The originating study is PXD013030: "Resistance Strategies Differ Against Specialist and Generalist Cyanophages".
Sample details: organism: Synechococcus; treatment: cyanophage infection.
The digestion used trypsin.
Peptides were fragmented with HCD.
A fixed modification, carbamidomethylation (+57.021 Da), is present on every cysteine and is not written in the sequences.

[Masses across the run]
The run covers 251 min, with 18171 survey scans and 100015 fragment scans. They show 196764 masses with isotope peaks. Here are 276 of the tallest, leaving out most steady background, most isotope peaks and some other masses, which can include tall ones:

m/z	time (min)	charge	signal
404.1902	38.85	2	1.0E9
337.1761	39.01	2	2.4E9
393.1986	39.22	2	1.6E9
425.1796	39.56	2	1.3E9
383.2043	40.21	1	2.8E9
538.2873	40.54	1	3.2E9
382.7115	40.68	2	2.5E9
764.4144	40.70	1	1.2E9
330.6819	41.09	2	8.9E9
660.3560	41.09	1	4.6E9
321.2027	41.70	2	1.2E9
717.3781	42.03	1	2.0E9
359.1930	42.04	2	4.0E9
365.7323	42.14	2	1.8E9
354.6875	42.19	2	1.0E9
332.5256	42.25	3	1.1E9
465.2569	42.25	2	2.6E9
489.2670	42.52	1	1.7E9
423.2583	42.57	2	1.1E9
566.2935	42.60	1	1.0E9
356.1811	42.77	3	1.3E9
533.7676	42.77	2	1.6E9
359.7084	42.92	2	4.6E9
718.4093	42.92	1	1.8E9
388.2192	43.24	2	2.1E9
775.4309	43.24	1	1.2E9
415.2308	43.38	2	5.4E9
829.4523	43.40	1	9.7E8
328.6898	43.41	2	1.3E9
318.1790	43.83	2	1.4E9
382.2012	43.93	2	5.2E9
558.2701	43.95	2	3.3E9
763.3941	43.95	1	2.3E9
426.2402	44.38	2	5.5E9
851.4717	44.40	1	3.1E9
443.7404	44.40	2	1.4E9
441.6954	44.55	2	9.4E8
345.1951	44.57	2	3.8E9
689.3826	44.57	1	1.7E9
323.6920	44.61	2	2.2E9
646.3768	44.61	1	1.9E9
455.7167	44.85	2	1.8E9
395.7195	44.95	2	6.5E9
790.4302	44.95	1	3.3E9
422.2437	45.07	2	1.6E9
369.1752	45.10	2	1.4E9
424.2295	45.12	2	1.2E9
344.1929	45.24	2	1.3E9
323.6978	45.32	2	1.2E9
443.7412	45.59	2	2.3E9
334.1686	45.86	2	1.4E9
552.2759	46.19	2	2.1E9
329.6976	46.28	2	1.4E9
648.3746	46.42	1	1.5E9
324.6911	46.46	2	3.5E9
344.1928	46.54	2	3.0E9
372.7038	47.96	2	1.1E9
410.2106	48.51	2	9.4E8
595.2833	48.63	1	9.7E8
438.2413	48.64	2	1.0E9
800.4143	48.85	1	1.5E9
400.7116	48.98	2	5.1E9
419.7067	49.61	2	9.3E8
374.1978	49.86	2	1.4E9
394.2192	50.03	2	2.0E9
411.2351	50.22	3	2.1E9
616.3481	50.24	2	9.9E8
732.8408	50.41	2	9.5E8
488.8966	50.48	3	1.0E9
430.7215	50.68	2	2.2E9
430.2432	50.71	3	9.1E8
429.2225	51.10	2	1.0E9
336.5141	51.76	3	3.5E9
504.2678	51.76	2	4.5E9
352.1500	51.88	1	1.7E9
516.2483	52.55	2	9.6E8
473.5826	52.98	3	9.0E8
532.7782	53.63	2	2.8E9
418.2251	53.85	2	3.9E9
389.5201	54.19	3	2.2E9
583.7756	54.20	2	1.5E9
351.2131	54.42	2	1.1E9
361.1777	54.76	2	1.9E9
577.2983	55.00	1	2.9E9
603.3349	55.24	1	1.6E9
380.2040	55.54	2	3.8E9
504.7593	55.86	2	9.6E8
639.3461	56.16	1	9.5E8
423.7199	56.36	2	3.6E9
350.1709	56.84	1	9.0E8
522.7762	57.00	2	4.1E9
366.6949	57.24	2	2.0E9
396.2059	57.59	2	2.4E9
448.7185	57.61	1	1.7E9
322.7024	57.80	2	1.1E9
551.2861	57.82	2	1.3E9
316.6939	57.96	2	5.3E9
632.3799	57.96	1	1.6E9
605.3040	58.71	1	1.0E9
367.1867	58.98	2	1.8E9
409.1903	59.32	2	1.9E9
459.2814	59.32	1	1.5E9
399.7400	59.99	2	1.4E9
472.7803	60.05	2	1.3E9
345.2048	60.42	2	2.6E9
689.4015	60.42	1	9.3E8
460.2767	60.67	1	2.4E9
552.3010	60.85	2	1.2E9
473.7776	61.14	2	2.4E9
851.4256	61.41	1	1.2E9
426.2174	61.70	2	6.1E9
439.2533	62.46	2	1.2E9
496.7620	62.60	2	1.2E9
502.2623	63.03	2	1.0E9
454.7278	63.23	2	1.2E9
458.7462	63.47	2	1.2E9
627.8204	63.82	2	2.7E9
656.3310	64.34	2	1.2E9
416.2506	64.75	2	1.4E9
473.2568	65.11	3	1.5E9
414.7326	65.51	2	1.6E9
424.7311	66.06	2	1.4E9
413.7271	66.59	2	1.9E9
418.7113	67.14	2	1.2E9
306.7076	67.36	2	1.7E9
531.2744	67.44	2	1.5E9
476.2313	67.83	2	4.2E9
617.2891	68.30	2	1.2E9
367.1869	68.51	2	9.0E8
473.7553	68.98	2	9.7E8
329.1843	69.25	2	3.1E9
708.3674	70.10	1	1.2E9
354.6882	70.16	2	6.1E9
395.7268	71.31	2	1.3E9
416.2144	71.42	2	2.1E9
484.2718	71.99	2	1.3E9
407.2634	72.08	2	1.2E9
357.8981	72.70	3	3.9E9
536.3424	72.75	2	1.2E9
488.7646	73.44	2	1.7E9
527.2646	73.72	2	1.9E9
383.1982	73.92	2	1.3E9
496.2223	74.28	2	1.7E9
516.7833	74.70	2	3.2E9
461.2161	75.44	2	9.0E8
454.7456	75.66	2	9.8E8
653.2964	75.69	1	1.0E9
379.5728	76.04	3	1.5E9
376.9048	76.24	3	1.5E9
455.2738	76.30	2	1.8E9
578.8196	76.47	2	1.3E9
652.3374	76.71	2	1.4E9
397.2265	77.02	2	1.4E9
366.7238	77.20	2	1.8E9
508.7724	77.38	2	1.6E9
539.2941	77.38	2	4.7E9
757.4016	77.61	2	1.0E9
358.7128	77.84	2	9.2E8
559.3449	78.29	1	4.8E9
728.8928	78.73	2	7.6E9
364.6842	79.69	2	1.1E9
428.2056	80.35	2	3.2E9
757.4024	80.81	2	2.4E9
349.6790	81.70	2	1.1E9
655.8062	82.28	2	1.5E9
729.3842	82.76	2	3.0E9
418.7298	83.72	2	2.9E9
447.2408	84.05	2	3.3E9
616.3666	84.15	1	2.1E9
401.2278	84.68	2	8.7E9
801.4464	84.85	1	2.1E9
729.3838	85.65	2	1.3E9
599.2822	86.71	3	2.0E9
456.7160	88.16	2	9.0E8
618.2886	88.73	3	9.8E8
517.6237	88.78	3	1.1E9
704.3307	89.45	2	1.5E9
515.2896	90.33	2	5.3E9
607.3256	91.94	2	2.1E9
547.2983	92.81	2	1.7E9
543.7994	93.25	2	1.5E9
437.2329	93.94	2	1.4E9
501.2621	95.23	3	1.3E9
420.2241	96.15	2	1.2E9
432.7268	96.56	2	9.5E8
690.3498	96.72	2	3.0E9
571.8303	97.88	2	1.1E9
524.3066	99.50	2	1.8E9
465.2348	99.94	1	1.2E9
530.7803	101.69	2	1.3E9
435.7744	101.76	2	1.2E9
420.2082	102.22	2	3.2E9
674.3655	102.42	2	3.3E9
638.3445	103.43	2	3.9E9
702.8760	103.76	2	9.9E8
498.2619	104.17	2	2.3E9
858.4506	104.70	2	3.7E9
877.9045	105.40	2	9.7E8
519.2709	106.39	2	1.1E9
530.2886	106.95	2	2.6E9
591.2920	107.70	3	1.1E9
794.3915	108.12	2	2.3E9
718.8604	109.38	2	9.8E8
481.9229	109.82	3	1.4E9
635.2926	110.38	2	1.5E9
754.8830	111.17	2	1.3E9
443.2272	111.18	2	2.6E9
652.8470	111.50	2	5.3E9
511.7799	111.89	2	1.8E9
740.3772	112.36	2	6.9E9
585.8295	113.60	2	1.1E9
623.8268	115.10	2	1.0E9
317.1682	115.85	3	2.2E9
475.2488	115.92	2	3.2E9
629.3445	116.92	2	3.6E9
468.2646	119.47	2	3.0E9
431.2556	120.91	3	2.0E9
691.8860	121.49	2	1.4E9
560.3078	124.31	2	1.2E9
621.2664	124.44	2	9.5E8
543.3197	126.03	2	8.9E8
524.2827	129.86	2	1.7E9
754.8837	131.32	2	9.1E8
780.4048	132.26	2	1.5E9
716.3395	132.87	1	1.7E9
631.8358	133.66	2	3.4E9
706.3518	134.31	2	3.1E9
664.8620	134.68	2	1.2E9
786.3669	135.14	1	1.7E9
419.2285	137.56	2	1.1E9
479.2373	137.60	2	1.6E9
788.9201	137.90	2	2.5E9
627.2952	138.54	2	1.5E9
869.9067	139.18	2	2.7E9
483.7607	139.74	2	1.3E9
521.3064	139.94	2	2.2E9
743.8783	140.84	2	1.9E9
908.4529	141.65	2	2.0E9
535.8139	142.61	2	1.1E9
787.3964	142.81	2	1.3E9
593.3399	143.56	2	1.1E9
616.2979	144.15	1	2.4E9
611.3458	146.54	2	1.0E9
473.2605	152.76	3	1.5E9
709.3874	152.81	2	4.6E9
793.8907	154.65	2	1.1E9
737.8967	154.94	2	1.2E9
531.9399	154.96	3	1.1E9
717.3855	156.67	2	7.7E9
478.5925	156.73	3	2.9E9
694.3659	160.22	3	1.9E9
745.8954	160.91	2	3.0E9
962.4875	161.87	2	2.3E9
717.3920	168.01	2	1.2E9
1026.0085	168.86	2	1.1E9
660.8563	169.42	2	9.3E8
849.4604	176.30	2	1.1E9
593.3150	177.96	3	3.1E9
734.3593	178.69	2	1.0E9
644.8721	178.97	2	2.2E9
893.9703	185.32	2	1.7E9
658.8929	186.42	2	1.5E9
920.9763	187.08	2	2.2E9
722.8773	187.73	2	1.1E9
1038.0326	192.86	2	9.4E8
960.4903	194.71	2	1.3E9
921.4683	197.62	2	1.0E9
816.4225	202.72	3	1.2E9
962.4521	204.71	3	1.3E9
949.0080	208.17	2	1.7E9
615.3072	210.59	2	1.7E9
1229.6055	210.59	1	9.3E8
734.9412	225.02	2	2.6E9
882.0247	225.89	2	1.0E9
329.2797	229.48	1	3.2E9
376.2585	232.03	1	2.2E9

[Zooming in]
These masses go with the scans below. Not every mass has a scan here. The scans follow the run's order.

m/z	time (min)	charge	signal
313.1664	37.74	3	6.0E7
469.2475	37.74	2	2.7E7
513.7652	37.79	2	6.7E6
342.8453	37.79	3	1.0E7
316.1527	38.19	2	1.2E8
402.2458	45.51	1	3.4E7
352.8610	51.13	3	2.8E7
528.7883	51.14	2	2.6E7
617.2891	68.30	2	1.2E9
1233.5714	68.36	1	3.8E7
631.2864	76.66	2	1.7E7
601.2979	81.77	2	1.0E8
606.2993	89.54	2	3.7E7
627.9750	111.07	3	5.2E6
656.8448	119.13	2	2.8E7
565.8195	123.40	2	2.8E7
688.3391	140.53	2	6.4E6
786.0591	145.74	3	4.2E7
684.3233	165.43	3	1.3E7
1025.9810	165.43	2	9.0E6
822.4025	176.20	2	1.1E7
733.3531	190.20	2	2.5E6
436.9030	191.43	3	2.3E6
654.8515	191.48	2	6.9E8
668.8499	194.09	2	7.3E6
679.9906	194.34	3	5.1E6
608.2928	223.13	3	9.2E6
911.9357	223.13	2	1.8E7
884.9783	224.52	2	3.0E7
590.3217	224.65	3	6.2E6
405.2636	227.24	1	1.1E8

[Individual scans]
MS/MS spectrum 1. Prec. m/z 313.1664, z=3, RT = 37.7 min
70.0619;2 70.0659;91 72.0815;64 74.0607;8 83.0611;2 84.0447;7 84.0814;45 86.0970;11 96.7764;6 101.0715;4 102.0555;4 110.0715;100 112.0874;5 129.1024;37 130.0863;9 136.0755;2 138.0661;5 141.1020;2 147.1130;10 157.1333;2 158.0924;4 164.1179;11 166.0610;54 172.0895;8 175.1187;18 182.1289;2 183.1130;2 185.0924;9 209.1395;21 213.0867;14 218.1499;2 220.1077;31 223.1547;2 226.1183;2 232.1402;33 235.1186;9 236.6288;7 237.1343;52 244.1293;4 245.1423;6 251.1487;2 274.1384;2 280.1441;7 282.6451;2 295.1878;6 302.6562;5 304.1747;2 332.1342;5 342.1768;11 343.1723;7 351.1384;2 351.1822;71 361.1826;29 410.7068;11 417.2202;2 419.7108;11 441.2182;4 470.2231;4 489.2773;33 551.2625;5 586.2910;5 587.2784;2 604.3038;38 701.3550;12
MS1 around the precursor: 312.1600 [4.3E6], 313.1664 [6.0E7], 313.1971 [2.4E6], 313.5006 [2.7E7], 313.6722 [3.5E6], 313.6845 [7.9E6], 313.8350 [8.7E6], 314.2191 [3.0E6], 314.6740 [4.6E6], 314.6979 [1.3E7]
Candidate sequences:
* VHPDKEGR	confident
Fragment annotation:
* 175.1187 = y1
* 232.1402 = y2
* 361.1826 = y3
* 489.2773 = y4
* 245.1423 = y4²⁺
* 604.3038 = y5
* 302.6562 = y5²⁺
* 701.3550 = y6
* 351.1822 = y6²⁺
* 419.7108 = y7²⁺
* 280.1441 = y7³⁺
* 237.1343 = b2
* 158.0924 = y1-NH3
* 343.1723 = y3-H2O
* 172.0895 = y3-H2O²⁺
* 236.6288 = y4-NH3²⁺
* 586.2910 = y5-H2O
* 587.2784 = y5-NH3
* 342.1768 = y6-H2O²⁺
* 410.7068 = y7-H2O²⁺
* 209.1395 = a2
* 185.0924 = int PD-CO
* 213.0867 = int PD
* 235.1186 = int HP
* 244.1293 = int DK
* 470.2231 = int PDKE
* 70.0659 = P immonium
* 72.0815 = V immonium
* 84.0447 = E-H2O immonium
* 84.0814 = K-NH3 immonium
* 102.0555 = E immonium
* 110.0715 = H immonium
* 112.0874 = R-NH3 immonium

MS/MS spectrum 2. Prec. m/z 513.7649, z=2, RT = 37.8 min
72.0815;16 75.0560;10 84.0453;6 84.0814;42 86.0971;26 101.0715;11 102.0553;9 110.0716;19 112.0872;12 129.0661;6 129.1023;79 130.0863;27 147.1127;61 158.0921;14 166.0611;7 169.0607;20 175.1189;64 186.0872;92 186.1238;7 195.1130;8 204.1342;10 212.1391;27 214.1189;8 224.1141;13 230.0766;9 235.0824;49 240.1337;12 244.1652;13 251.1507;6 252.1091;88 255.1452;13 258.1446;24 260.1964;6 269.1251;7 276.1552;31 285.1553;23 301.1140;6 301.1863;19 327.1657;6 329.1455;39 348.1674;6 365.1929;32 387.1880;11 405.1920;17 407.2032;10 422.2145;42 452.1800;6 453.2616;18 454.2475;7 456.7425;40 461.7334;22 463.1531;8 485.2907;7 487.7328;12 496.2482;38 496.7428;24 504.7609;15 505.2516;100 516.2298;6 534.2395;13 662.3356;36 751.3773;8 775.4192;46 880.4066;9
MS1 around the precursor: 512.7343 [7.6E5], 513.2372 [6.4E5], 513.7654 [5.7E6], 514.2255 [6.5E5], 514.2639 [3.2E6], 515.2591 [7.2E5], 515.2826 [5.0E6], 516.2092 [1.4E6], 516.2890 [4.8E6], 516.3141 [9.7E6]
Candidate sequences:
* NHIKEEEK	confident
Fragment annotation:
* 147.1127 = y1
* 276.1552 = y2
* 534.2395 = y4
* 662.3356 = y5
* 775.4192 = y6
* 456.7425 = y7²⁺
* 252.1091 = b2
* 365.1929 = b3
* 751.3773 = b6
* 129.1023 = y1-H2O
* 130.0863 = y1-NH3
* 258.1446 = y2-H2O
* 387.1880 = y3-H2O
* 516.2298 = y4-H2O
* 235.0824 = b2-NH3
* 348.1674 = b3-NH3
* 224.1141 = a2
* 504.7609 = parent-H2O²⁺
* 505.2516 = parent-NH3²⁺
* 251.1507 = int HI
* 84.0453 = E-H2O immonium
* 84.0814 = K-NH3 immonium
* 86.0971 = L/I immonium
* 102.0553 = E immonium
* 110.0716 = H immonium

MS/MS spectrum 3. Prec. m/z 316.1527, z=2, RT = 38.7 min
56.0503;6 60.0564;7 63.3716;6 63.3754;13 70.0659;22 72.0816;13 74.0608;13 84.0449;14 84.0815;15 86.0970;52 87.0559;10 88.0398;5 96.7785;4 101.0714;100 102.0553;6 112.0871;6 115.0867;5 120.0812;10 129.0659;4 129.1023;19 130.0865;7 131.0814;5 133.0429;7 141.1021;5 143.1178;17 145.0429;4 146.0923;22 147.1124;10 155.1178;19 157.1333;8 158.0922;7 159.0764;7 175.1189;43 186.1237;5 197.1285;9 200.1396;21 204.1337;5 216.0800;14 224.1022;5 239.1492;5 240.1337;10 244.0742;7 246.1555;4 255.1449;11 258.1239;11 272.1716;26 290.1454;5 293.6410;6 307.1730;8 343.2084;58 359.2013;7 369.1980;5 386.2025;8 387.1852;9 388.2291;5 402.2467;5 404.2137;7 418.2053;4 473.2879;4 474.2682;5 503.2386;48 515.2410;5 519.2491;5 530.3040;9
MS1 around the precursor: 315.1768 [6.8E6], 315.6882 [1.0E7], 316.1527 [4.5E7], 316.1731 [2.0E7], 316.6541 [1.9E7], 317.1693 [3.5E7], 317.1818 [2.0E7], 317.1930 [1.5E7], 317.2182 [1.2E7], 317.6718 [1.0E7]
Candidate sequences: no reliable match

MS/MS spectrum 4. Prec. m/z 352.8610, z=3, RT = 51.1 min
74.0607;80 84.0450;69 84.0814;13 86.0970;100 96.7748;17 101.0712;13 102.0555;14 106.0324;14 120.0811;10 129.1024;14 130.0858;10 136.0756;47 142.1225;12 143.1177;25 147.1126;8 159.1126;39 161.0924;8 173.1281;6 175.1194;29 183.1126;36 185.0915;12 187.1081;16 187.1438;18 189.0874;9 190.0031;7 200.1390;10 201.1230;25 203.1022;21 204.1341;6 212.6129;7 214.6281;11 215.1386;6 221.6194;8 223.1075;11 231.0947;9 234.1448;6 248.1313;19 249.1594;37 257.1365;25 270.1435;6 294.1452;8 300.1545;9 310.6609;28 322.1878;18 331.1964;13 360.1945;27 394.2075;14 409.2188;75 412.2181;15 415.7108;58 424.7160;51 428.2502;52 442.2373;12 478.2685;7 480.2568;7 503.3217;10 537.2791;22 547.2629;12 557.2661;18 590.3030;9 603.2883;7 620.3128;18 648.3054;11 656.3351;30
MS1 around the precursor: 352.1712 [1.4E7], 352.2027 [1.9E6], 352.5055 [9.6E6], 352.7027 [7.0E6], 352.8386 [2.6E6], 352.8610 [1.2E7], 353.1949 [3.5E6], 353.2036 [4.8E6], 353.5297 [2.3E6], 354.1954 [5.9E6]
Candidate sequences:
* LTSVVDAHSK	confident
Fragment annotation:
* 147.1126 = y1
* 74.0607 = y1²⁺
* 234.1448 = y2
* 442.2373 = y4
* 557.2661 = y5
* 656.3351 = y6
* 215.1386 = b2
* 412.2181 = b8²⁺
* 129.1024 = y1-H2O
* 130.0858 = y1-NH3
* 187.1438 = a2
* 84.0814 = K-NH3 immonium
* 86.0970 = L/I immonium

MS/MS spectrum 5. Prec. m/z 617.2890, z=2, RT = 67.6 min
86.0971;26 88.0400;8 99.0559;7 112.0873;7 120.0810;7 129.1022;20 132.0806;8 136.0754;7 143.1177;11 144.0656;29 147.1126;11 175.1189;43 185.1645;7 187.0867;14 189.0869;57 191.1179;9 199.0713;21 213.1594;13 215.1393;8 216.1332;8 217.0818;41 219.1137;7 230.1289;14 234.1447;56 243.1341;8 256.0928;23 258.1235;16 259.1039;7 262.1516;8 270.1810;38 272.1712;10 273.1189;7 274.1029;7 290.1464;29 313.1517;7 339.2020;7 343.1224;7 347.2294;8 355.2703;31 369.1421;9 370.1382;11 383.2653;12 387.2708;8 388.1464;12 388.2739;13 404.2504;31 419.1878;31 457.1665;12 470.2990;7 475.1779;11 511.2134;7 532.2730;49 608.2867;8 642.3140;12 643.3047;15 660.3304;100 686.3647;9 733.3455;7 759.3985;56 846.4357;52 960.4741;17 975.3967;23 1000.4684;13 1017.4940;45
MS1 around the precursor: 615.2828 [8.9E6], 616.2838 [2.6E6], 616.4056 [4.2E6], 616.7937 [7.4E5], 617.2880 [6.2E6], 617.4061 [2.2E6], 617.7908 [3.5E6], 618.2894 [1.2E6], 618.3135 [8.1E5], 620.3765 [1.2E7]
Candidate sequences:
* DTGNSVQLEDR	confident
Fragment annotation:
* 175.1189 = y1
* 290.1464 = y2
* 419.1878 = y3
* 532.2730 = y4
* 660.3304 = y5
* 759.3985 = y6
* 846.4357 = y7
* 960.4741 = y8
* 1017.4940 = y9
* 217.0818 = b2
* 274.1029 = b3
* 388.1464 = b4
* 475.1779 = b5
* 273.1189 = y2-NH3
* 642.3140 = y5-H2O
* 643.3047 = y5-NH3
* 1000.4684 = y9-NH3
* 199.0713 = b2-H2O
* 256.0928 = b3-H2O
* 370.1382 = b4-H2O
* 457.1665 = b5-H2O
* 88.0400 = a1
* 189.0869 = a2
* 608.2867 = parent-H2O²⁺
* 215.1393 = int LE-CO
* 243.1341 = int LE
* 259.1039 = int GNS
* 86.0971 = L/I immonium
* 112.0873 = R-NH3 immonium

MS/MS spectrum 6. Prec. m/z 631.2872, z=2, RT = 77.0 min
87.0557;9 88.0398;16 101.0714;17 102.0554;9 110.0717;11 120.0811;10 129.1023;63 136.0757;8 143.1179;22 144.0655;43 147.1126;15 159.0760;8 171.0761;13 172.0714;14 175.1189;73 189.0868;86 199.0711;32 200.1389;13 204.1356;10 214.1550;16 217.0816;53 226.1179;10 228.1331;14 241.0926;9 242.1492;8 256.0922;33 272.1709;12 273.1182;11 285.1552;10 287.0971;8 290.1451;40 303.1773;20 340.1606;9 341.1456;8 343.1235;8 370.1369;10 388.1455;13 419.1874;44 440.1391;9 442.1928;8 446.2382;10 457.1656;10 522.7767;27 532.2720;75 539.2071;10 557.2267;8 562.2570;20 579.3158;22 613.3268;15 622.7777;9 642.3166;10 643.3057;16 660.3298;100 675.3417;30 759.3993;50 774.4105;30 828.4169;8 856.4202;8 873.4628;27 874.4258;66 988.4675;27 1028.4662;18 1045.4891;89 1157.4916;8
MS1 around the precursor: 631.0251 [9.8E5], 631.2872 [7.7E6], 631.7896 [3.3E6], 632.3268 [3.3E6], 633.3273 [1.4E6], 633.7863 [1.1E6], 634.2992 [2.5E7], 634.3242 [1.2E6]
Compared with scan 5, this peptide measures about 28.00 Da heavier. Recurring here: that scan's b2, b4, y1, y2, y3, y4, y5 and y6. Moved by the same mass: that scan's y7 to 874.4258, y8 to 988.4675, y9 to 1045.4891.
Candidate sequences:
* DTGNS(+27.99)VQLEDR	probable
Fragment annotation:
* 175.1189 = y1
* 290.1451 = y2
* 419.1874 = y3
* 532.2720 = y4
* 660.3298 = y5
* 759.3993 = y6
* 874.4258 = y7
* 988.4675 = y8
* 1045.4891 = y9
* 217.0816 = b2
* 388.1455 = b4
* 273.1182 = y2-NH3
* 642.3166 = y5-H2O
* 643.3057 = y5-NH3
* 856.4202 = y7-H2O
* 1028.4662 = y9-NH3
* 199.0711 = b2-H2O
* 256.0922 = b3-H2O
* 370.1369 = b4-H2O
* 88.0398 = a1
* 189.0868 = a2
* 622.7777 = parent-NH3²⁺
* 159.0760 = int TG
* 172.0714 = int GN
* 200.1389 = int VQ-CO
* 214.1550 = int QL-CO
* 228.1331 = int VQ
* 242.1492 = int QL
* 287.0971 = int GNS(+27.99)
* 87.0557 = N immonium
* 101.0714 = Q immonium
* 102.0554 = E immonium

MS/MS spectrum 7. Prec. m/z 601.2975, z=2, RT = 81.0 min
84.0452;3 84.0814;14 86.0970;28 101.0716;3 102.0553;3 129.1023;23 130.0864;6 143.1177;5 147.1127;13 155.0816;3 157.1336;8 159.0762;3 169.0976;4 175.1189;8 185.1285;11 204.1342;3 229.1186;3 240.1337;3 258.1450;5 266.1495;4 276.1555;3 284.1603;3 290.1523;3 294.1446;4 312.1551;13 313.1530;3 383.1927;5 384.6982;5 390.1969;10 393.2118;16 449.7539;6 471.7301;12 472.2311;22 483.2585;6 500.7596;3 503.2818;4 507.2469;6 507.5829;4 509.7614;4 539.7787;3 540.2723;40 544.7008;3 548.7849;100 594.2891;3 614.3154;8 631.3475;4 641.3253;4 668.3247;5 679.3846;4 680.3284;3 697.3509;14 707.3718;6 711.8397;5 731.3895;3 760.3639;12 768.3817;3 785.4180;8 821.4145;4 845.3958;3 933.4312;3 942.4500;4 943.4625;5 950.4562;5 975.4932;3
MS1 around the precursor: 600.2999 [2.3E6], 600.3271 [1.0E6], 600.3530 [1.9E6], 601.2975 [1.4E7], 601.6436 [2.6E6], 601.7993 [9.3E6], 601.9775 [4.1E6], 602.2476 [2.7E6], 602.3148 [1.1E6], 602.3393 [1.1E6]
Candidate sequences:
* TGVPPSEELDR via the M+2 peak	possible
Fragment annotation:
* 175.1189 = y1
* 845.3958 = y7
* 942.4500 = y8
* 471.7301 = y8²⁺
* 159.0762 = b2
* 258.1450 = b3
* 668.3247 = b7
* 240.1337 = b3-H2O
* 84.0452 = E-H2O immonium
* 86.0970 = L/I immonium
* 102.0553 = E immonium
* 472.2311 = y8²⁺ M+1

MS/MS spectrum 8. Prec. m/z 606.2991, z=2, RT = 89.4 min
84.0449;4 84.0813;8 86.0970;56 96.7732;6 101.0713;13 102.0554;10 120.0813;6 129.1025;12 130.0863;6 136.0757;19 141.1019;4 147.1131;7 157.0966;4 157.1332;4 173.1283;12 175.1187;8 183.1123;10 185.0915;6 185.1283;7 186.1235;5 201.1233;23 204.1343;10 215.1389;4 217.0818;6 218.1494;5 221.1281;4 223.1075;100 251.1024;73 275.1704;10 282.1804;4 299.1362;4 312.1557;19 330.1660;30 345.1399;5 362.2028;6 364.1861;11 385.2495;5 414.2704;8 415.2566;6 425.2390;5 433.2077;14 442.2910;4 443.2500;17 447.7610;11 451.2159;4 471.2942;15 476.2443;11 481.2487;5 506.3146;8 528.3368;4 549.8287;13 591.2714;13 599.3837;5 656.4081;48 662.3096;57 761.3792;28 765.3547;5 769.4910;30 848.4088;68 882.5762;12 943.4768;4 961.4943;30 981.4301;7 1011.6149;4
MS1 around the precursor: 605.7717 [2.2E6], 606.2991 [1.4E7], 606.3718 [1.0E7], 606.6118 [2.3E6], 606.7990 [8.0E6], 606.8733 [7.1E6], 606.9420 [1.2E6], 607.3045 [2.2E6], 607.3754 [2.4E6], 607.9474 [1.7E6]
Candidate sequences: no confident match

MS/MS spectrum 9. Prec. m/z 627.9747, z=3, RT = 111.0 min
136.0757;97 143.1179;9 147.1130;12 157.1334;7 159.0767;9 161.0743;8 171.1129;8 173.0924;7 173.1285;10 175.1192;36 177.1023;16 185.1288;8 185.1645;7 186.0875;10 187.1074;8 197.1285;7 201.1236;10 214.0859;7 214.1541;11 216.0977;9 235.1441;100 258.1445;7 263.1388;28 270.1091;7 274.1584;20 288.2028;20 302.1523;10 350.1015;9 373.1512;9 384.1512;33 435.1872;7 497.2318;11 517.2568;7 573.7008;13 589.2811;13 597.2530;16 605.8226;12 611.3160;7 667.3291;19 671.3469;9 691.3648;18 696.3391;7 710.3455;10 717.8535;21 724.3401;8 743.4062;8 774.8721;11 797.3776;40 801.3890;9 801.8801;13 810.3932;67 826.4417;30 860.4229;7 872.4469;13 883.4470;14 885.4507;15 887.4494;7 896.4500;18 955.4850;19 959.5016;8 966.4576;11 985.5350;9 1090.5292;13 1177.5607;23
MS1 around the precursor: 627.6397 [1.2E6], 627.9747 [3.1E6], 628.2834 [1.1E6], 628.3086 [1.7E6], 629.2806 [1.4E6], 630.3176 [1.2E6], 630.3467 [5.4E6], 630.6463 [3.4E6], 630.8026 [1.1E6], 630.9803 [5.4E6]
Candidate sequences:
* YVANTGVSGHVSLGSYDR	confident
Fragment annotation:
* 175.1192 = y1
* 710.3455 = y6
* 797.3776 = y7
* 896.4500 = y8
* 517.2568 = y9²⁺
* 1090.5292 = y10
* 1177.5607 = y11
* 589.2811 = y11²⁺
* 667.3291 = y13²⁺
* 717.8535 = y14²⁺
* 774.8721 = y15²⁺
* 810.3932 = y16²⁺
* 263.1388 = b2
* 801.3890 = y16-H2O²⁺
* 801.8801 = y16-NH3²⁺
* 235.1441 = a2
* 143.1179 = int VA-CO
* 159.0767 = int TG
* 171.1129 = int VA
* 173.1285 = int SL-CO
* 186.0875 = int AN
* 187.1074 = int VS
* 201.1236 = int SL
* 216.0977 = int NT
* 258.1445 = int TGV
* 136.0757 = Y immonium

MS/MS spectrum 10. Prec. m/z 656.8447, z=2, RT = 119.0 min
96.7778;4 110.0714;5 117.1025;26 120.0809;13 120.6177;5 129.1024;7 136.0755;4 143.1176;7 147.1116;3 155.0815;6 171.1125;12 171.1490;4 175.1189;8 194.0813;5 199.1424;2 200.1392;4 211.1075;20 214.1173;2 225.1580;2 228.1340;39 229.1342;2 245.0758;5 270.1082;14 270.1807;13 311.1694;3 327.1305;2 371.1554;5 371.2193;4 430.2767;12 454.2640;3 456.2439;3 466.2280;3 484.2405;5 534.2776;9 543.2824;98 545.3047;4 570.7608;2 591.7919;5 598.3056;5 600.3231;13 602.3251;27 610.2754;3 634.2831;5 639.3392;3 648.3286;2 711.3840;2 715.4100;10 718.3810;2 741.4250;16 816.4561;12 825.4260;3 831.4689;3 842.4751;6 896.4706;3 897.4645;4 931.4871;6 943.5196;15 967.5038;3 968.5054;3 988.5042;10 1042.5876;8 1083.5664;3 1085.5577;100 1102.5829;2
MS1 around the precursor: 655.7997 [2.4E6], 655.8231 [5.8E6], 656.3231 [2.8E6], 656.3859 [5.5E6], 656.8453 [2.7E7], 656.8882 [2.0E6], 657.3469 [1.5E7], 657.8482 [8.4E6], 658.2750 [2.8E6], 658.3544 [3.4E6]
Candidate sequences:
* VQPGDTLGDIAAR	confident
Fragment annotation:
* 175.1189 = y1
* 430.2767 = y4
* 545.3047 = y5
* 602.3251 = y6
* 715.4100 = y7
* 816.4561 = y8
* 931.4871 = y9
* 988.5042 = y10
* 1085.5577 = y11
* 543.2824 = y11²⁺
* 228.1340 = b2
* 534.2776 = y11-H2O²⁺
* 598.3056 = y12-H2O²⁺
* 211.1075 = b2-NH3
* 200.1392 = a2
* 648.3286 = parent-NH3²⁺
* 143.1176 = int LG-CO
* 155.0815 = int PG
* 171.1125 = int LG
* 270.1082 = int PGD
* 371.1554 = int PGDT
* 484.2405 = int PGDTL

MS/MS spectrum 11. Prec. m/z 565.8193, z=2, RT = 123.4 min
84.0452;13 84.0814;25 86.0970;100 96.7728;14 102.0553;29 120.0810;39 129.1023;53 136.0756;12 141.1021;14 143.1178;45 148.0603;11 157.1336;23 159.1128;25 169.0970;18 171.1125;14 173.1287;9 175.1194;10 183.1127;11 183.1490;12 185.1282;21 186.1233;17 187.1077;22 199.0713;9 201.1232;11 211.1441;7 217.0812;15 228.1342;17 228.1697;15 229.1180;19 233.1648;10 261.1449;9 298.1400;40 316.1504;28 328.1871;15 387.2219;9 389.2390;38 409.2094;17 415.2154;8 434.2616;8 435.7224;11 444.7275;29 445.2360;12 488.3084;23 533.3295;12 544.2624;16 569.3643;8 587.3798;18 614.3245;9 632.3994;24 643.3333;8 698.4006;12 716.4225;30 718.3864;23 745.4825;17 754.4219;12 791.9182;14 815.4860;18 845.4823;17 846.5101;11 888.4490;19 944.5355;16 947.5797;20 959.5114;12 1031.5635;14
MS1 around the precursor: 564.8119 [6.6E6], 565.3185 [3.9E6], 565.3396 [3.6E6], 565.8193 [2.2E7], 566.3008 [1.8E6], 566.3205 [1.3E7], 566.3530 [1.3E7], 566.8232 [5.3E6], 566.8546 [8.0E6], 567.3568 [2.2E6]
Candidate sequences:
* VSEVEVVKLE	confident
Fragment annotation:
* 148.0603 = y1
* 261.1449 = y2
* 389.2390 = y3
* 488.3084 = y4
* 587.3798 = y5
* 716.4225 = y6
* 815.4860 = y7
* 944.5355 = y8
* 1031.5635 = y9
* 187.1077 = b2
* 316.1504 = b3
* 415.2154 = b4
* 544.2624 = b5
* 643.3333 = b6
* 569.3643 = y5-H2O
* 698.4006 = y6-H2O
* 169.0970 = b2-H2O
* 298.1400 = b3-H2O
* 159.1128 = a2
* 387.2219 = a4
* 328.1871 = int VEV
* 84.0452 = E-H2O immonium
* 84.0814 = K-NH3 immonium
* 86.0970 = L/I immonium
* 102.0553 = E immonium

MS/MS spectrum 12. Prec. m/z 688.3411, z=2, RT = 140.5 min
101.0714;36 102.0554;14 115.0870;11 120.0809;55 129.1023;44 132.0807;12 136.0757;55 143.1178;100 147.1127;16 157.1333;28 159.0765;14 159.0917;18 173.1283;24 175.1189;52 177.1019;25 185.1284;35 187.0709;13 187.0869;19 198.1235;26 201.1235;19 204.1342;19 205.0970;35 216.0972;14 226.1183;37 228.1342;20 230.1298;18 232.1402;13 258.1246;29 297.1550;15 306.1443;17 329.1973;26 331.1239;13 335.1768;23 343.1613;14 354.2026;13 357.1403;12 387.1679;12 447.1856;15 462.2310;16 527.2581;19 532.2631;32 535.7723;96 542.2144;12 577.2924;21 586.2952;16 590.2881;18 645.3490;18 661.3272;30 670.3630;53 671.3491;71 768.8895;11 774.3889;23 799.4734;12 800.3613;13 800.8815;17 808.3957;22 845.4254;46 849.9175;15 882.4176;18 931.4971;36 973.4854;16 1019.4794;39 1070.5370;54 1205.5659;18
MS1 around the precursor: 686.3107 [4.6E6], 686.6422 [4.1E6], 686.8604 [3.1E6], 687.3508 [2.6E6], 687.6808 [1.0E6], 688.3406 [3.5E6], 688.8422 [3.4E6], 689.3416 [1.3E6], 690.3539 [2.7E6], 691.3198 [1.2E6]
Candidate sequences:
* GFTPQAEIWNGR	confident
Fragment annotation:
* 175.1189 = y1
* 232.1402 = y2
* 532.2631 = y4
* 645.3490 = y5
* 774.3889 = y6
* 845.4254 = y7
* 973.4854 = y8
* 1070.5370 = y9
* 535.7723 = y9²⁺
* 586.2952 = y10²⁺
* 205.0970 = b2
* 306.1443 = b3
* 527.2581 = y9-NH3²⁺
* 577.2924 = y10-H2O²⁺
* 187.0869 = b2-H2O
* 177.1019 = a2
* 297.1550 = int PQA
* 101.0714 = Q immonium
* 102.0554 = E immonium
* 120.0809 = F immonium
* 159.0917 = W immonium

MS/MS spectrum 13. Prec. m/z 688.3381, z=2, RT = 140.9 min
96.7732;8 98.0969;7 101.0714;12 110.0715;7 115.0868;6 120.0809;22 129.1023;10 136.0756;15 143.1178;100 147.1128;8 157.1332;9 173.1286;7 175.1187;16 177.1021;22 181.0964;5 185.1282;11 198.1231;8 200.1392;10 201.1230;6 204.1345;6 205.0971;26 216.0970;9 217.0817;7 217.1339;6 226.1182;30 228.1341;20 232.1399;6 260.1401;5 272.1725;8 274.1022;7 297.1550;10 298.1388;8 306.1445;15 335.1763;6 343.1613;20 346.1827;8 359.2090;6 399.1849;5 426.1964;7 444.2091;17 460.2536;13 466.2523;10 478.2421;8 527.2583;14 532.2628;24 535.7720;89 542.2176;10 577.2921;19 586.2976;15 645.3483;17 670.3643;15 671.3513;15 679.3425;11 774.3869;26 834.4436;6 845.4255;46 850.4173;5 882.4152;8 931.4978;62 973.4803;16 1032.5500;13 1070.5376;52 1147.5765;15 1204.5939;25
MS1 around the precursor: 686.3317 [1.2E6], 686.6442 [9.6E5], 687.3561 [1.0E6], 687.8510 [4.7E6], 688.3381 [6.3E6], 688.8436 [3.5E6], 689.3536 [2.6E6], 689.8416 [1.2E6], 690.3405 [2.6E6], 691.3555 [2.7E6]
The same precursor as scan 12 and at about the same time. The peaks in common include scan 12's y4, y5, y6, y7, y8, y9, y9²⁺ and y10²⁺.
Candidate sequences:
* GFTPQAEIWNGR	probable
Fragment annotation:
* 175.1187 = y1
* 232.1399 = y2
* 346.1827 = y3
* 532.2628 = y4
* 645.3483 = y5
* 774.3869 = y6
* 845.4255 = y7
* 973.4803 = y8
* 1070.5376 = y9
* 535.7720 = y9²⁺
* 586.2976 = y10²⁺
* 205.0971 = b2
* 306.1445 = b3
* 478.2421 = y8-H2O²⁺
* 527.2583 = y9-NH3²⁺
* 577.2921 = y10-H2O²⁺
* 177.1021 = a2
* 198.1231 = int PQ-CO
* 226.1182 = int PQ
* 297.1550 = int PQA
* 426.1964 = int PQAE
* 101.0714 = Q immonium
* 120.0809 = F immonium

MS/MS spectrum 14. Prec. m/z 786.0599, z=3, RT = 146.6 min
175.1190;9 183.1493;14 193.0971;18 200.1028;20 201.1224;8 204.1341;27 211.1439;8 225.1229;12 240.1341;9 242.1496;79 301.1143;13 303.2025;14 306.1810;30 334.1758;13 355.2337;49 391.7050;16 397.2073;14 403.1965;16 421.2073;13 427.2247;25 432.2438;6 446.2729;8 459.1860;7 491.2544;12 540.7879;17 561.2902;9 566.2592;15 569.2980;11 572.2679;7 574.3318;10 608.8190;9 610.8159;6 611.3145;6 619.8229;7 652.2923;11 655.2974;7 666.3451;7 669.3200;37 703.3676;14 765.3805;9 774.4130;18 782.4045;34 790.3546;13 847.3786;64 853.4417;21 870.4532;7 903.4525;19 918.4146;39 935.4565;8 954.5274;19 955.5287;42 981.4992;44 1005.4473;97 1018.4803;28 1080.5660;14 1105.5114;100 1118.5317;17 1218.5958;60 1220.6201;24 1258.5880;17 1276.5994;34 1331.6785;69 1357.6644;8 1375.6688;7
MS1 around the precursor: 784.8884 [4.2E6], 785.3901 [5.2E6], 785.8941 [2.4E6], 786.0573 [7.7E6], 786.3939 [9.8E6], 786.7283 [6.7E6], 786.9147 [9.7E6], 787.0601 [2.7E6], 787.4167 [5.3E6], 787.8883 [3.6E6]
Candidate sequences:
* PIADSNAIAQVGTISAGNDEEVGK	confident
Fragment annotation:
* 204.1341 = y2
* 303.2025 = y3
* 432.2438 = y4
* 561.2902 = y5
* 790.3546 = y7
* 847.3786 = y8
* 918.4146 = y9
* 1005.4473 = y10
* 1118.5317 = y11
* 1276.5994 = y13
* 1375.6688 = y14
* 211.1439 = b2
* 397.2073 = b4
* 669.3200 = b7
* 782.4045 = b8
* 853.4417 = b9
* 981.4992 = b10
* 1080.5660 = b11
* 1258.5880 = y13-H2O
* 1357.6644 = y14-H2O
* 652.2923 = b7-NH3
* 765.3805 = b8-NH3
* 1220.6201 = b13-H2O
* 183.1493 = a2
* 200.1028 = int AQ
* 201.1224 = int IS

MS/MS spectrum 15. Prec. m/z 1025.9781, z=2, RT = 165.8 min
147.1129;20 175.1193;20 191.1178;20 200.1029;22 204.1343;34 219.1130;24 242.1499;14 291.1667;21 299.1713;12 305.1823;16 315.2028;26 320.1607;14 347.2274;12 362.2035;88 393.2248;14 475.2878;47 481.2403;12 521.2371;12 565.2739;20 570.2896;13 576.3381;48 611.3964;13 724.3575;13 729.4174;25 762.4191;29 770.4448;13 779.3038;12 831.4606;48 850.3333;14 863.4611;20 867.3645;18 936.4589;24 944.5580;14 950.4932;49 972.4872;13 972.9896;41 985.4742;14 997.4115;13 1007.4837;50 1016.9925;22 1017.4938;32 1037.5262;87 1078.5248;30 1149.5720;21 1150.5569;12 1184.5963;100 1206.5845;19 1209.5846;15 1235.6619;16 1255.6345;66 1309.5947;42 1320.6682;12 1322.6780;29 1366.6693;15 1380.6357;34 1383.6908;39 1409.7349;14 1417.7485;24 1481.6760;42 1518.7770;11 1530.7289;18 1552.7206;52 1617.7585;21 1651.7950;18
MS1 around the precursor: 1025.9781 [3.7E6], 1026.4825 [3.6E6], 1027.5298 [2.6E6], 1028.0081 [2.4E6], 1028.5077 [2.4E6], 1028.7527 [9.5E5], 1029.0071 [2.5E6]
Candidate sequences:
* AFTNSM(+15.99)QAFSSTWTLGTGK	confident
Fragment annotation:
* 147.1129 = y1
* 204.1343 = y2
* 305.1823 = y3
* 362.2035 = y4
* 475.2878 = y5
* 576.3381 = y6
* 762.4191 = y7
* 863.4611 = y8
* 950.4932 = y9
* 1037.5262 = y10
* 1184.5963 = y11
* 1255.6345 = y12
* 1383.6908 = y13
* 1530.7289 = y14
* 1617.7585 = y15
* 219.1130 = b2
* 320.1607 = b3
* 521.2371 = b5
* 867.3645 = b8
* 1366.6693 = y13-NH3
* 779.3038 = b7-NH3
* 850.3333 = b8-NH3
* 997.4115 = b9-NH3
* 191.1178 = a2
* 200.1029 = int QA
Looks chimeric with: GPSSAVATACAAGSNAIGDAFR [z=2] - y1 175.1193, y3 393.2248, y5 565.2739, b7 570.2896, y11 1078.5248, y12 1149.5720, y13 1309.5947, y14 1380.6357, y15 1481.6760, y16 1552.7206, y17 1651.7950

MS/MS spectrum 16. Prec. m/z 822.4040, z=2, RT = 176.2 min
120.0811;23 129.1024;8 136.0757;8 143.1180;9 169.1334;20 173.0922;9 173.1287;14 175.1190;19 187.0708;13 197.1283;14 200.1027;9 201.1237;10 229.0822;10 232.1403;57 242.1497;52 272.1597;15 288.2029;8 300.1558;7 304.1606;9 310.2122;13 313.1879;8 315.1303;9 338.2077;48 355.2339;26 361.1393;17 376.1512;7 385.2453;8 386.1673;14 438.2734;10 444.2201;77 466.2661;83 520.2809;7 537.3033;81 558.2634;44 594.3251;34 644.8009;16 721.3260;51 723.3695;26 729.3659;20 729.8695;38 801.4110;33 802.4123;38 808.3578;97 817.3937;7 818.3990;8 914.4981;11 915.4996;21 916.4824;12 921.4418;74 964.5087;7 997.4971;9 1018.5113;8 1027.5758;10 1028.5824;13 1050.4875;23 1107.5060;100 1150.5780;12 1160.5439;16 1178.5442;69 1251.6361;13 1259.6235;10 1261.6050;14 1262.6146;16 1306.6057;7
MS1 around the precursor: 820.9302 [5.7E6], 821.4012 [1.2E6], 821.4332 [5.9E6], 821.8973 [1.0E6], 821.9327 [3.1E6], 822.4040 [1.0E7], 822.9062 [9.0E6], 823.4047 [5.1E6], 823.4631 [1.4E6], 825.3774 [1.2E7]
Candidate sequences:
* (-17.03)-QLLQAGELSYNPDGR	confident
Fragment annotation:
* 175.1190 = y1
* 232.1403 = y2
* 444.2201 = y4
* 558.2634 = y5
* 721.3260 = y6
* 808.3578 = y7
* 921.4418 = y8
* 1050.4875 = y9
* 1107.5060 = y10
* 1178.5442 = y11
* 1306.6057 = y12
* 338.2077 = b3
* 466.2661 = b4
* 537.3033 = b5
* 594.3251 = b6
* 723.3695 = b7
* 1160.5439 = y11-H2O
* 644.8009 = y12-H2O²⁺
* 520.2809 = b5-NH3
* 197.1283 = a2
* 310.2122 = a3
* 438.2734 = a4
* 173.1287 = int LS-CO
* 187.0708 = int GE
* 200.1027 = int QA
* 201.1237 = int LS
* 242.1497 = int LQ
* 300.1558 = int GEL
* 313.1879 = int LQA
* 355.2339 = int LLQ
* 386.1673 = int QAGE
* 136.0757 = Y immonium

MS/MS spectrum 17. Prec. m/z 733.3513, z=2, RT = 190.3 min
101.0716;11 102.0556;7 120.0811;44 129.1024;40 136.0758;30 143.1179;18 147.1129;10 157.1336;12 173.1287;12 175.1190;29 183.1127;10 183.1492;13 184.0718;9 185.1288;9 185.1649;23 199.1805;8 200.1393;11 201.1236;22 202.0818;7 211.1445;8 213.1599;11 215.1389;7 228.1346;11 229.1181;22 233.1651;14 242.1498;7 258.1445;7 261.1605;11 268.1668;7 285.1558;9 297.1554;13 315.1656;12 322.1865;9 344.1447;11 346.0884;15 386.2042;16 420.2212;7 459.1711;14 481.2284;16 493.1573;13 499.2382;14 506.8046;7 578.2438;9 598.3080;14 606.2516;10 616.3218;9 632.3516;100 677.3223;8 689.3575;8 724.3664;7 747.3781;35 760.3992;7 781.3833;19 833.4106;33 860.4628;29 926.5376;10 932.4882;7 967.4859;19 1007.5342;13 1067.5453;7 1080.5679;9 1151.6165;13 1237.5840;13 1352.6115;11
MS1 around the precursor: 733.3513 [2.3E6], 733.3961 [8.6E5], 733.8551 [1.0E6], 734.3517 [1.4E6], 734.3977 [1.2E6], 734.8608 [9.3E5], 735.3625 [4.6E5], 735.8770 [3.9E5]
Candidate sequences:
* IDDDFLDPNVFR	confident
Fragment annotation:
* 175.1190 = y1
* 322.1865 = y2
* 632.3516 = y5
* 747.3781 = y6
* 860.4628 = y7
* 1007.5342 = y8
* 1237.5840 = y10
* 1352.6115 = y11
* 229.1181 = b2
* 344.1447 = b3
* 459.1711 = b4
* 201.1236 = a2
* 346.0884 = int DDD
* 493.1573 = int DDDF
* 120.0811 = F immonium

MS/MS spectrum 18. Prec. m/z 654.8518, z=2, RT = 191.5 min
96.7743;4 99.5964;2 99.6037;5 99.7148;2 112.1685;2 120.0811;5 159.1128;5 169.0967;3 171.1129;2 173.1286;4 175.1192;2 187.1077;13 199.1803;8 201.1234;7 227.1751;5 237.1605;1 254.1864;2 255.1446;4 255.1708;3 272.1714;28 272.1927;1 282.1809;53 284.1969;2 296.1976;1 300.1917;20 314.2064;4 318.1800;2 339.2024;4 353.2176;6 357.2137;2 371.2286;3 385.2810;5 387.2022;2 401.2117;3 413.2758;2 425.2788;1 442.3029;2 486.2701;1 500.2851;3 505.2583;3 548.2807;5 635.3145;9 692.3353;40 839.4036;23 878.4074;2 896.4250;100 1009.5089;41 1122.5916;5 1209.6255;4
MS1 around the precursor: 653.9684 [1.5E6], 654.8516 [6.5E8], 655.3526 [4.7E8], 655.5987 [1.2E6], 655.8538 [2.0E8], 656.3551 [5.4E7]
Candidate sequences:
* VSILGFGSFEPR	confident
Fragment annotation:
* 175.1192 = y1
* 272.1714 = y2
* 401.2117 = y3
* 548.2807 = y4
* 635.3145 = y5
* 692.3353 = y6
* 839.4036 = y7
* 896.4250 = y8
* 1009.5089 = y9
* 505.2583 = y9²⁺
* 1122.5916 = y10
* 1209.6255 = y11
* 187.1077 = b2
* 300.1917 = b3
* 413.2758 = b4
* 255.1446 = y2-NH3
* 878.4074 = y8-H2O
* 169.0967 = b2-H2O
* 282.1809 = b3-H2O
* 159.1128 = a2
* 385.2810 = a4
* 171.1129 = int LG
* 173.1286 = int SI-CO
* 199.1803 = int IL-CO
* 201.1234 = int SI
* 227.1751 = int IL
* 284.1969 = int ILG
* 296.1976 = int SIL-H2O
* 314.2064 = int SIL
* 318.1800 = int LGF
* 371.2286 = int SILG
* 120.0811 = F immonium

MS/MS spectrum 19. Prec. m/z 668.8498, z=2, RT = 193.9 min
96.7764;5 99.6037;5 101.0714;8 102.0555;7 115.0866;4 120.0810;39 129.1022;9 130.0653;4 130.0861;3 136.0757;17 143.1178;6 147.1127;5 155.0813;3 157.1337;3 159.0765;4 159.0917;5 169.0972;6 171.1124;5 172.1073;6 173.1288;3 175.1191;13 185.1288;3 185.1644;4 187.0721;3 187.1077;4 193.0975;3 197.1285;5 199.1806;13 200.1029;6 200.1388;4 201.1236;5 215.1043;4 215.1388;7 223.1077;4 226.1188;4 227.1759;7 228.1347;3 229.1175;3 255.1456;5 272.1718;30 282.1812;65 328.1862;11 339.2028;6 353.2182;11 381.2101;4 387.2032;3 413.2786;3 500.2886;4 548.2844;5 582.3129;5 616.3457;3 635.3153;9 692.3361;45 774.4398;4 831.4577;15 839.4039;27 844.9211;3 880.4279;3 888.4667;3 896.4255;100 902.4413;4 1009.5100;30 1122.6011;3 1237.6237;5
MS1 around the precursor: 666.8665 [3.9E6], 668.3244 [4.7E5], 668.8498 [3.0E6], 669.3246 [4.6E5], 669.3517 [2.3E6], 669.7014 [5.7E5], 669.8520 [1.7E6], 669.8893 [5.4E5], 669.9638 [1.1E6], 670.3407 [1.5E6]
Compared with scan 18, the neutral mass is about 28.00 Da heavier. Shared peaks include scan 18's y2, y4, y5, y6, y7, y8, y9 and y10. Moved by the same mass: scan 18's b2 to 215.1043, b3 to 328.1862, y11 to 1237.6237.
Candidate sequences:
* VS(+27.99)ILGFGSFEPR	likely
Fragment annotation:
* 175.1191 = y1
* 272.1718 = y2
* 548.2844 = y4
* 635.3153 = y5
* 692.3361 = y6
* 839.4039 = y7
* 896.4255 = y8
* 1009.5100 = y9
* 1122.6011 = y10
* 1237.6237 = y11
* 215.1043 = b2
* 328.1862 = b3
* 255.1456 = y2-NH3
* 187.1077 = a2
* 143.1178 = int LG-CO
* 171.1124 = int LG
* 199.1806 = int IL-CO
* 201.1236 = int S(+27.99)I-CO
* 227.1759 = int IL
* 229.1175 = int S(+27.99)I
* 102.0555 = E immonium
* 120.0810 = F immonium

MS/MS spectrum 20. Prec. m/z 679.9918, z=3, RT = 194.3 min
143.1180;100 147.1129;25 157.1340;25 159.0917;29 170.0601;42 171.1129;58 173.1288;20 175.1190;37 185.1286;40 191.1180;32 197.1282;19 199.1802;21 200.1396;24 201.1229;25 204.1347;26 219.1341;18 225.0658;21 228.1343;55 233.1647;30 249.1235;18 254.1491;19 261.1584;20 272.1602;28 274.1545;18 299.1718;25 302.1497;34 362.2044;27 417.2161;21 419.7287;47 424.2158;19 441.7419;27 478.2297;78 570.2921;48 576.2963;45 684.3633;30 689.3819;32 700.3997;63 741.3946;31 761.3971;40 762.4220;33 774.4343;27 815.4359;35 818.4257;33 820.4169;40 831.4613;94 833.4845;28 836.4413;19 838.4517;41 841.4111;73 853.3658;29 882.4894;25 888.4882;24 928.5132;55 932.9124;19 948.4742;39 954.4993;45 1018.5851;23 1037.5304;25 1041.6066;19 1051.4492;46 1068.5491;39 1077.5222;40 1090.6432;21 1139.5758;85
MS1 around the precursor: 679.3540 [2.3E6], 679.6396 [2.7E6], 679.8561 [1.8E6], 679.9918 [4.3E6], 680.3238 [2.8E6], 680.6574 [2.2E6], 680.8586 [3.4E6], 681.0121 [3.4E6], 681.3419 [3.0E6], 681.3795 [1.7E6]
Candidate sequences:
* AFTNSMQAFSSTWTLGTGK via the M+3 peak	possible
* AFTN(+0.98)SMQAFSSTWTLGTGK via the M+2 peak	unlikely
* AFTNSMQ(+0.98)AFSSTWTLGTGK via the M+2 peak	unlikely
Either deamidation, or the instrument picked a heavier isotope.
Fragment annotation (first sequence):
* 147.1129 = y1
* 204.1347 = y2
* 362.2044 = y4
* 762.4220 = y7
* 1037.5304 = y10
* 302.1497 = b3-H2O
* 191.1180 = a2
* 159.0917 = W immonium

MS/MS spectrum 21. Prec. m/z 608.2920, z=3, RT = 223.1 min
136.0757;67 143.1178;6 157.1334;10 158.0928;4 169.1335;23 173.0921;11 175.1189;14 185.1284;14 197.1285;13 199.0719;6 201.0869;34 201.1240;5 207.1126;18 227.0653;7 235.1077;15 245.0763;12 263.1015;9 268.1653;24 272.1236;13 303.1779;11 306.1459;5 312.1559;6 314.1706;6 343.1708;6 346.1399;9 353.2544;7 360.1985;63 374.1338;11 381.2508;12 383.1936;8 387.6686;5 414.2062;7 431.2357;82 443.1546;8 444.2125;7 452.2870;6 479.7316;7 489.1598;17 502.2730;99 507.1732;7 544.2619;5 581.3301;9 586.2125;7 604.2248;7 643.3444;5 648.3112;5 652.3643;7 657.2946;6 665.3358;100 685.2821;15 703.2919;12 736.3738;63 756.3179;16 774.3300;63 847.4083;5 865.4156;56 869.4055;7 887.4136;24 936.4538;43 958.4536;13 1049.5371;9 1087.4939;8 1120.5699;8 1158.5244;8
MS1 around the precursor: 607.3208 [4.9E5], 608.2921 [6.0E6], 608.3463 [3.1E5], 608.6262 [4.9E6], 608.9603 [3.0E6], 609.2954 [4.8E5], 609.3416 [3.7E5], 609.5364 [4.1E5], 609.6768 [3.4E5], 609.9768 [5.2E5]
Candidate sequences:
* EDFDPVAIAEAYAAGGAR	confident
Fragment annotation:
* 175.1189 = y1
* 303.1779 = y3
* 360.1985 = y4
* 431.2357 = y5
* 502.2730 = y6
* 665.3358 = y7
* 736.3738 = y8
* 865.4156 = y9
* 936.4538 = y10
* 1049.5371 = y11
* 1120.5699 = y12
* 847.4083 = y17²⁺
* 245.0763 = b2
* 507.1732 = b4
* 604.2248 = b5
* 703.2919 = b6
* 774.3300 = b7
* 887.4136 = b8
* 958.4536 = b9
* 1087.4939 = b10
* 1158.5244 = b11
* 158.0928 = y1-NH3
* 343.1708 = y4-NH3
* 414.2062 = y5-NH3
* 648.3112 = y7-NH3
* 227.0653 = b2-H2O
* 374.1338 = b3-H2O
* 489.1598 = b4-H2O
* 586.2125 = b5-H2O
* 685.2821 = b6-H2O
* 756.3179 = b7-H2O
* 869.4055 = b8-H2O
* 157.1334 = int AI-CO
* 169.1335 = int PV-CO
* 173.0921 = int AE-CO
* 185.1284 = int AI
* 197.1285 = int PV
* 201.0869 = int AE
* 207.1126 = int AY-CO
* 235.1077 = int AY
* 263.1015 = int DF
* 268.1653 = int PVA
* 272.1236 = int AEA
* 306.1459 = int AYA
* 312.1559 = int DPV
* 314.1706 = int IAE
* 381.2508 = int PVAI
* 383.1936 = int DPVA
* 452.2870 = int PVAIA
* 581.3301 = int PVAIAE
* 136.0757 = Y immonium

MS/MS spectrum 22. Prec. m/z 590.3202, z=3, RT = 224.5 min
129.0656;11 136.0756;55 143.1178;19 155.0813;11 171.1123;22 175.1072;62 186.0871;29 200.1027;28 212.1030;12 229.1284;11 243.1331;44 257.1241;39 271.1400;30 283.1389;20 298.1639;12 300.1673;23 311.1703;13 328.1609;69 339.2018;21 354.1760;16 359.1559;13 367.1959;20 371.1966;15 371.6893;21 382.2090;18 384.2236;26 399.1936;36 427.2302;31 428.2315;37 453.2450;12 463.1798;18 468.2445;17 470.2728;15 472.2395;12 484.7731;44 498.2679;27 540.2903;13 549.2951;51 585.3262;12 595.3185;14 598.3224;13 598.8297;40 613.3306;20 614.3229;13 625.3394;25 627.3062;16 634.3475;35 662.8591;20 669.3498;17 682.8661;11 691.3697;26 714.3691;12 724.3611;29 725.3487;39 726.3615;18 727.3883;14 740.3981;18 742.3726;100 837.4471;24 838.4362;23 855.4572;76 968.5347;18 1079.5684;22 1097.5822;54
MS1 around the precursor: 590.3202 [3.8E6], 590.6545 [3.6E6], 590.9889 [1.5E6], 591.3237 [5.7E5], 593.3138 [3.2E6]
Candidate sequences:
* QAAITQEILEVAGGAAAVG	confident
Fragment annotation:
* 175.1072 = y2
* 200.1027 = b2
* 271.1400 = b3
* 384.2236 = b4
* 613.3306 = b6
* 742.3726 = b7
* 855.4572 = b8
* 968.5347 = b9
* 1097.5822 = b10
* 367.1959 = b4-NH3
* 468.2445 = b5-NH3
* 595.3185 = b6-H2O
* 724.3611 = b7-H2O
* 725.3487 = b7-NH3
* 837.4471 = b8-H2O
* 838.4362 = b8-NH3
* 1079.5684 = b10-H2O
* 186.0871 = int AGG
* 257.1241 = int AGGA
* 359.1559 = int TQE
* 472.2395 = int ITQE

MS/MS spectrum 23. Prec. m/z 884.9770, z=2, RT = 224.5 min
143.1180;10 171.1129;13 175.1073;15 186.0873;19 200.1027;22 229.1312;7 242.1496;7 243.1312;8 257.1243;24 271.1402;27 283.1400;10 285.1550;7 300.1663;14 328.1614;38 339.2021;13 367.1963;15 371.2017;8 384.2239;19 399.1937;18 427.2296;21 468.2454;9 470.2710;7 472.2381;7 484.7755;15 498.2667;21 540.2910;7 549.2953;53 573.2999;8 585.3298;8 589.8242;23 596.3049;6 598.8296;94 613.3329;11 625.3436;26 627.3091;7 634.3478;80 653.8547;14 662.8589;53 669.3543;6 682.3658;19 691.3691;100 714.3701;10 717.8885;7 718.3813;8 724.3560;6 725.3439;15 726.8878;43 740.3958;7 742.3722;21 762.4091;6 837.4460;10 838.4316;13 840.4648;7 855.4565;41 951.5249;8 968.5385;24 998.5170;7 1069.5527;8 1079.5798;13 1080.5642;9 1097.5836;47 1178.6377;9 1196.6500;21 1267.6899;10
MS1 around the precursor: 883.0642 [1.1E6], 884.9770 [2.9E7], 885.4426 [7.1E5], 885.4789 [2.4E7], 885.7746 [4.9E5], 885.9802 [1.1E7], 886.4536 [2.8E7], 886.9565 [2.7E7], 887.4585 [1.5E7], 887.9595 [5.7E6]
Same neutral mass as scan 22, in a different charge state and at about the same time. Shared peaks include scan 22's b3, b4, b6, b7, b8, b9, b10 and y2.
Candidate sequences:
* QAAITQEILEVAGGAAAVG	confident
Fragment annotation:
* 175.1073 = y2
* 573.2999 = y8
* 200.1027 = b2
* 271.1402 = b3
* 384.2239 = b4
* 613.3329 = b6
* 742.3722 = b7
* 855.4565 = b8
* 968.5385 = b9
* 1097.5836 = b10
* 1196.6500 = b11
* 1267.6899 = b12
* 367.1963 = b4-NH3
* 468.2454 = b5-NH3
* 596.3049 = b6-NH3
* 724.3560 = b7-H2O
* 725.3439 = b7-NH3
* 837.4460 = b8-H2O
* 838.4316 = b8-NH3
* 1079.5798 = b10-H2O
* 1080.5642 = b10-NH3
* 1178.6377 = b11-H2O
* 186.0873 = int AGG
* 242.1496 = int AAV
* 257.1243 = int AGGA
* 285.1550 = int VAGG
* 472.2381 = int ITQE

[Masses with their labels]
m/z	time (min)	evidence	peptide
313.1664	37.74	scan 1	VHPDKEGR
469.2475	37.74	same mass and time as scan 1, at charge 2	VHPDKEGR
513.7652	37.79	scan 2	NHIKEEEK
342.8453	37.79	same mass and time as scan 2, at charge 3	NHIKEEEK
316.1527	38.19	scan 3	no label
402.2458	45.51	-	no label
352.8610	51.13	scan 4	LTSVVDAHSK
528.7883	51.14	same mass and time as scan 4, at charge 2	LTSVVDAHSK
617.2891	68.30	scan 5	DTGNSVQLEDR
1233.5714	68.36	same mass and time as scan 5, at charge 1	DTGNSVQLEDR
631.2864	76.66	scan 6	DTGNS(+27.99)VQLEDR
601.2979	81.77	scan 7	TGVPPSEELDR via the M+2 peak (only a guess)
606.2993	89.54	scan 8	no label
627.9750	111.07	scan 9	YVANTGVSGHVSLGSYDR
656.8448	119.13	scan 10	VQPGDTLGDIAAR
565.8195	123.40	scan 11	VSEVEVVKLE
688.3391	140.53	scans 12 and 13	GFTPQAEIWNGR
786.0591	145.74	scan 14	PIADSNAIAQVGTISAGNDEEVGK
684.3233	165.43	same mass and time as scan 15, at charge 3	AFTNSM(+15.99)QAFSSTWTLGTGK
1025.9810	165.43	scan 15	AFTNSM(+15.99)QAFSSTWTLGTGK
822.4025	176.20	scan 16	(-17.03)-QLLQAGELSYNPDGR
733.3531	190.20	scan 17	IDDDFLDPNVFR
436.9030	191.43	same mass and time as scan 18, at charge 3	VSILGFGSFEPR
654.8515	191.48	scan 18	VSILGFGSFEPR
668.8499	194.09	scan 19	VS(+27.99)ILGFGSFEPR (uncertain)
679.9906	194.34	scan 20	AFTNSMQAFSSTWTLGTGK via the M+3 peak (only a guess)
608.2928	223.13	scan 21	EDFDPVAIAEAYAAGGAR
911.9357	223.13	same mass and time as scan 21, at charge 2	EDFDPVAIAEAYAAGGAR
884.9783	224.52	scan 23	QAAITQEILEVAGGAAAVG
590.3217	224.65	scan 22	QAAITQEILEVAGGAAAVG
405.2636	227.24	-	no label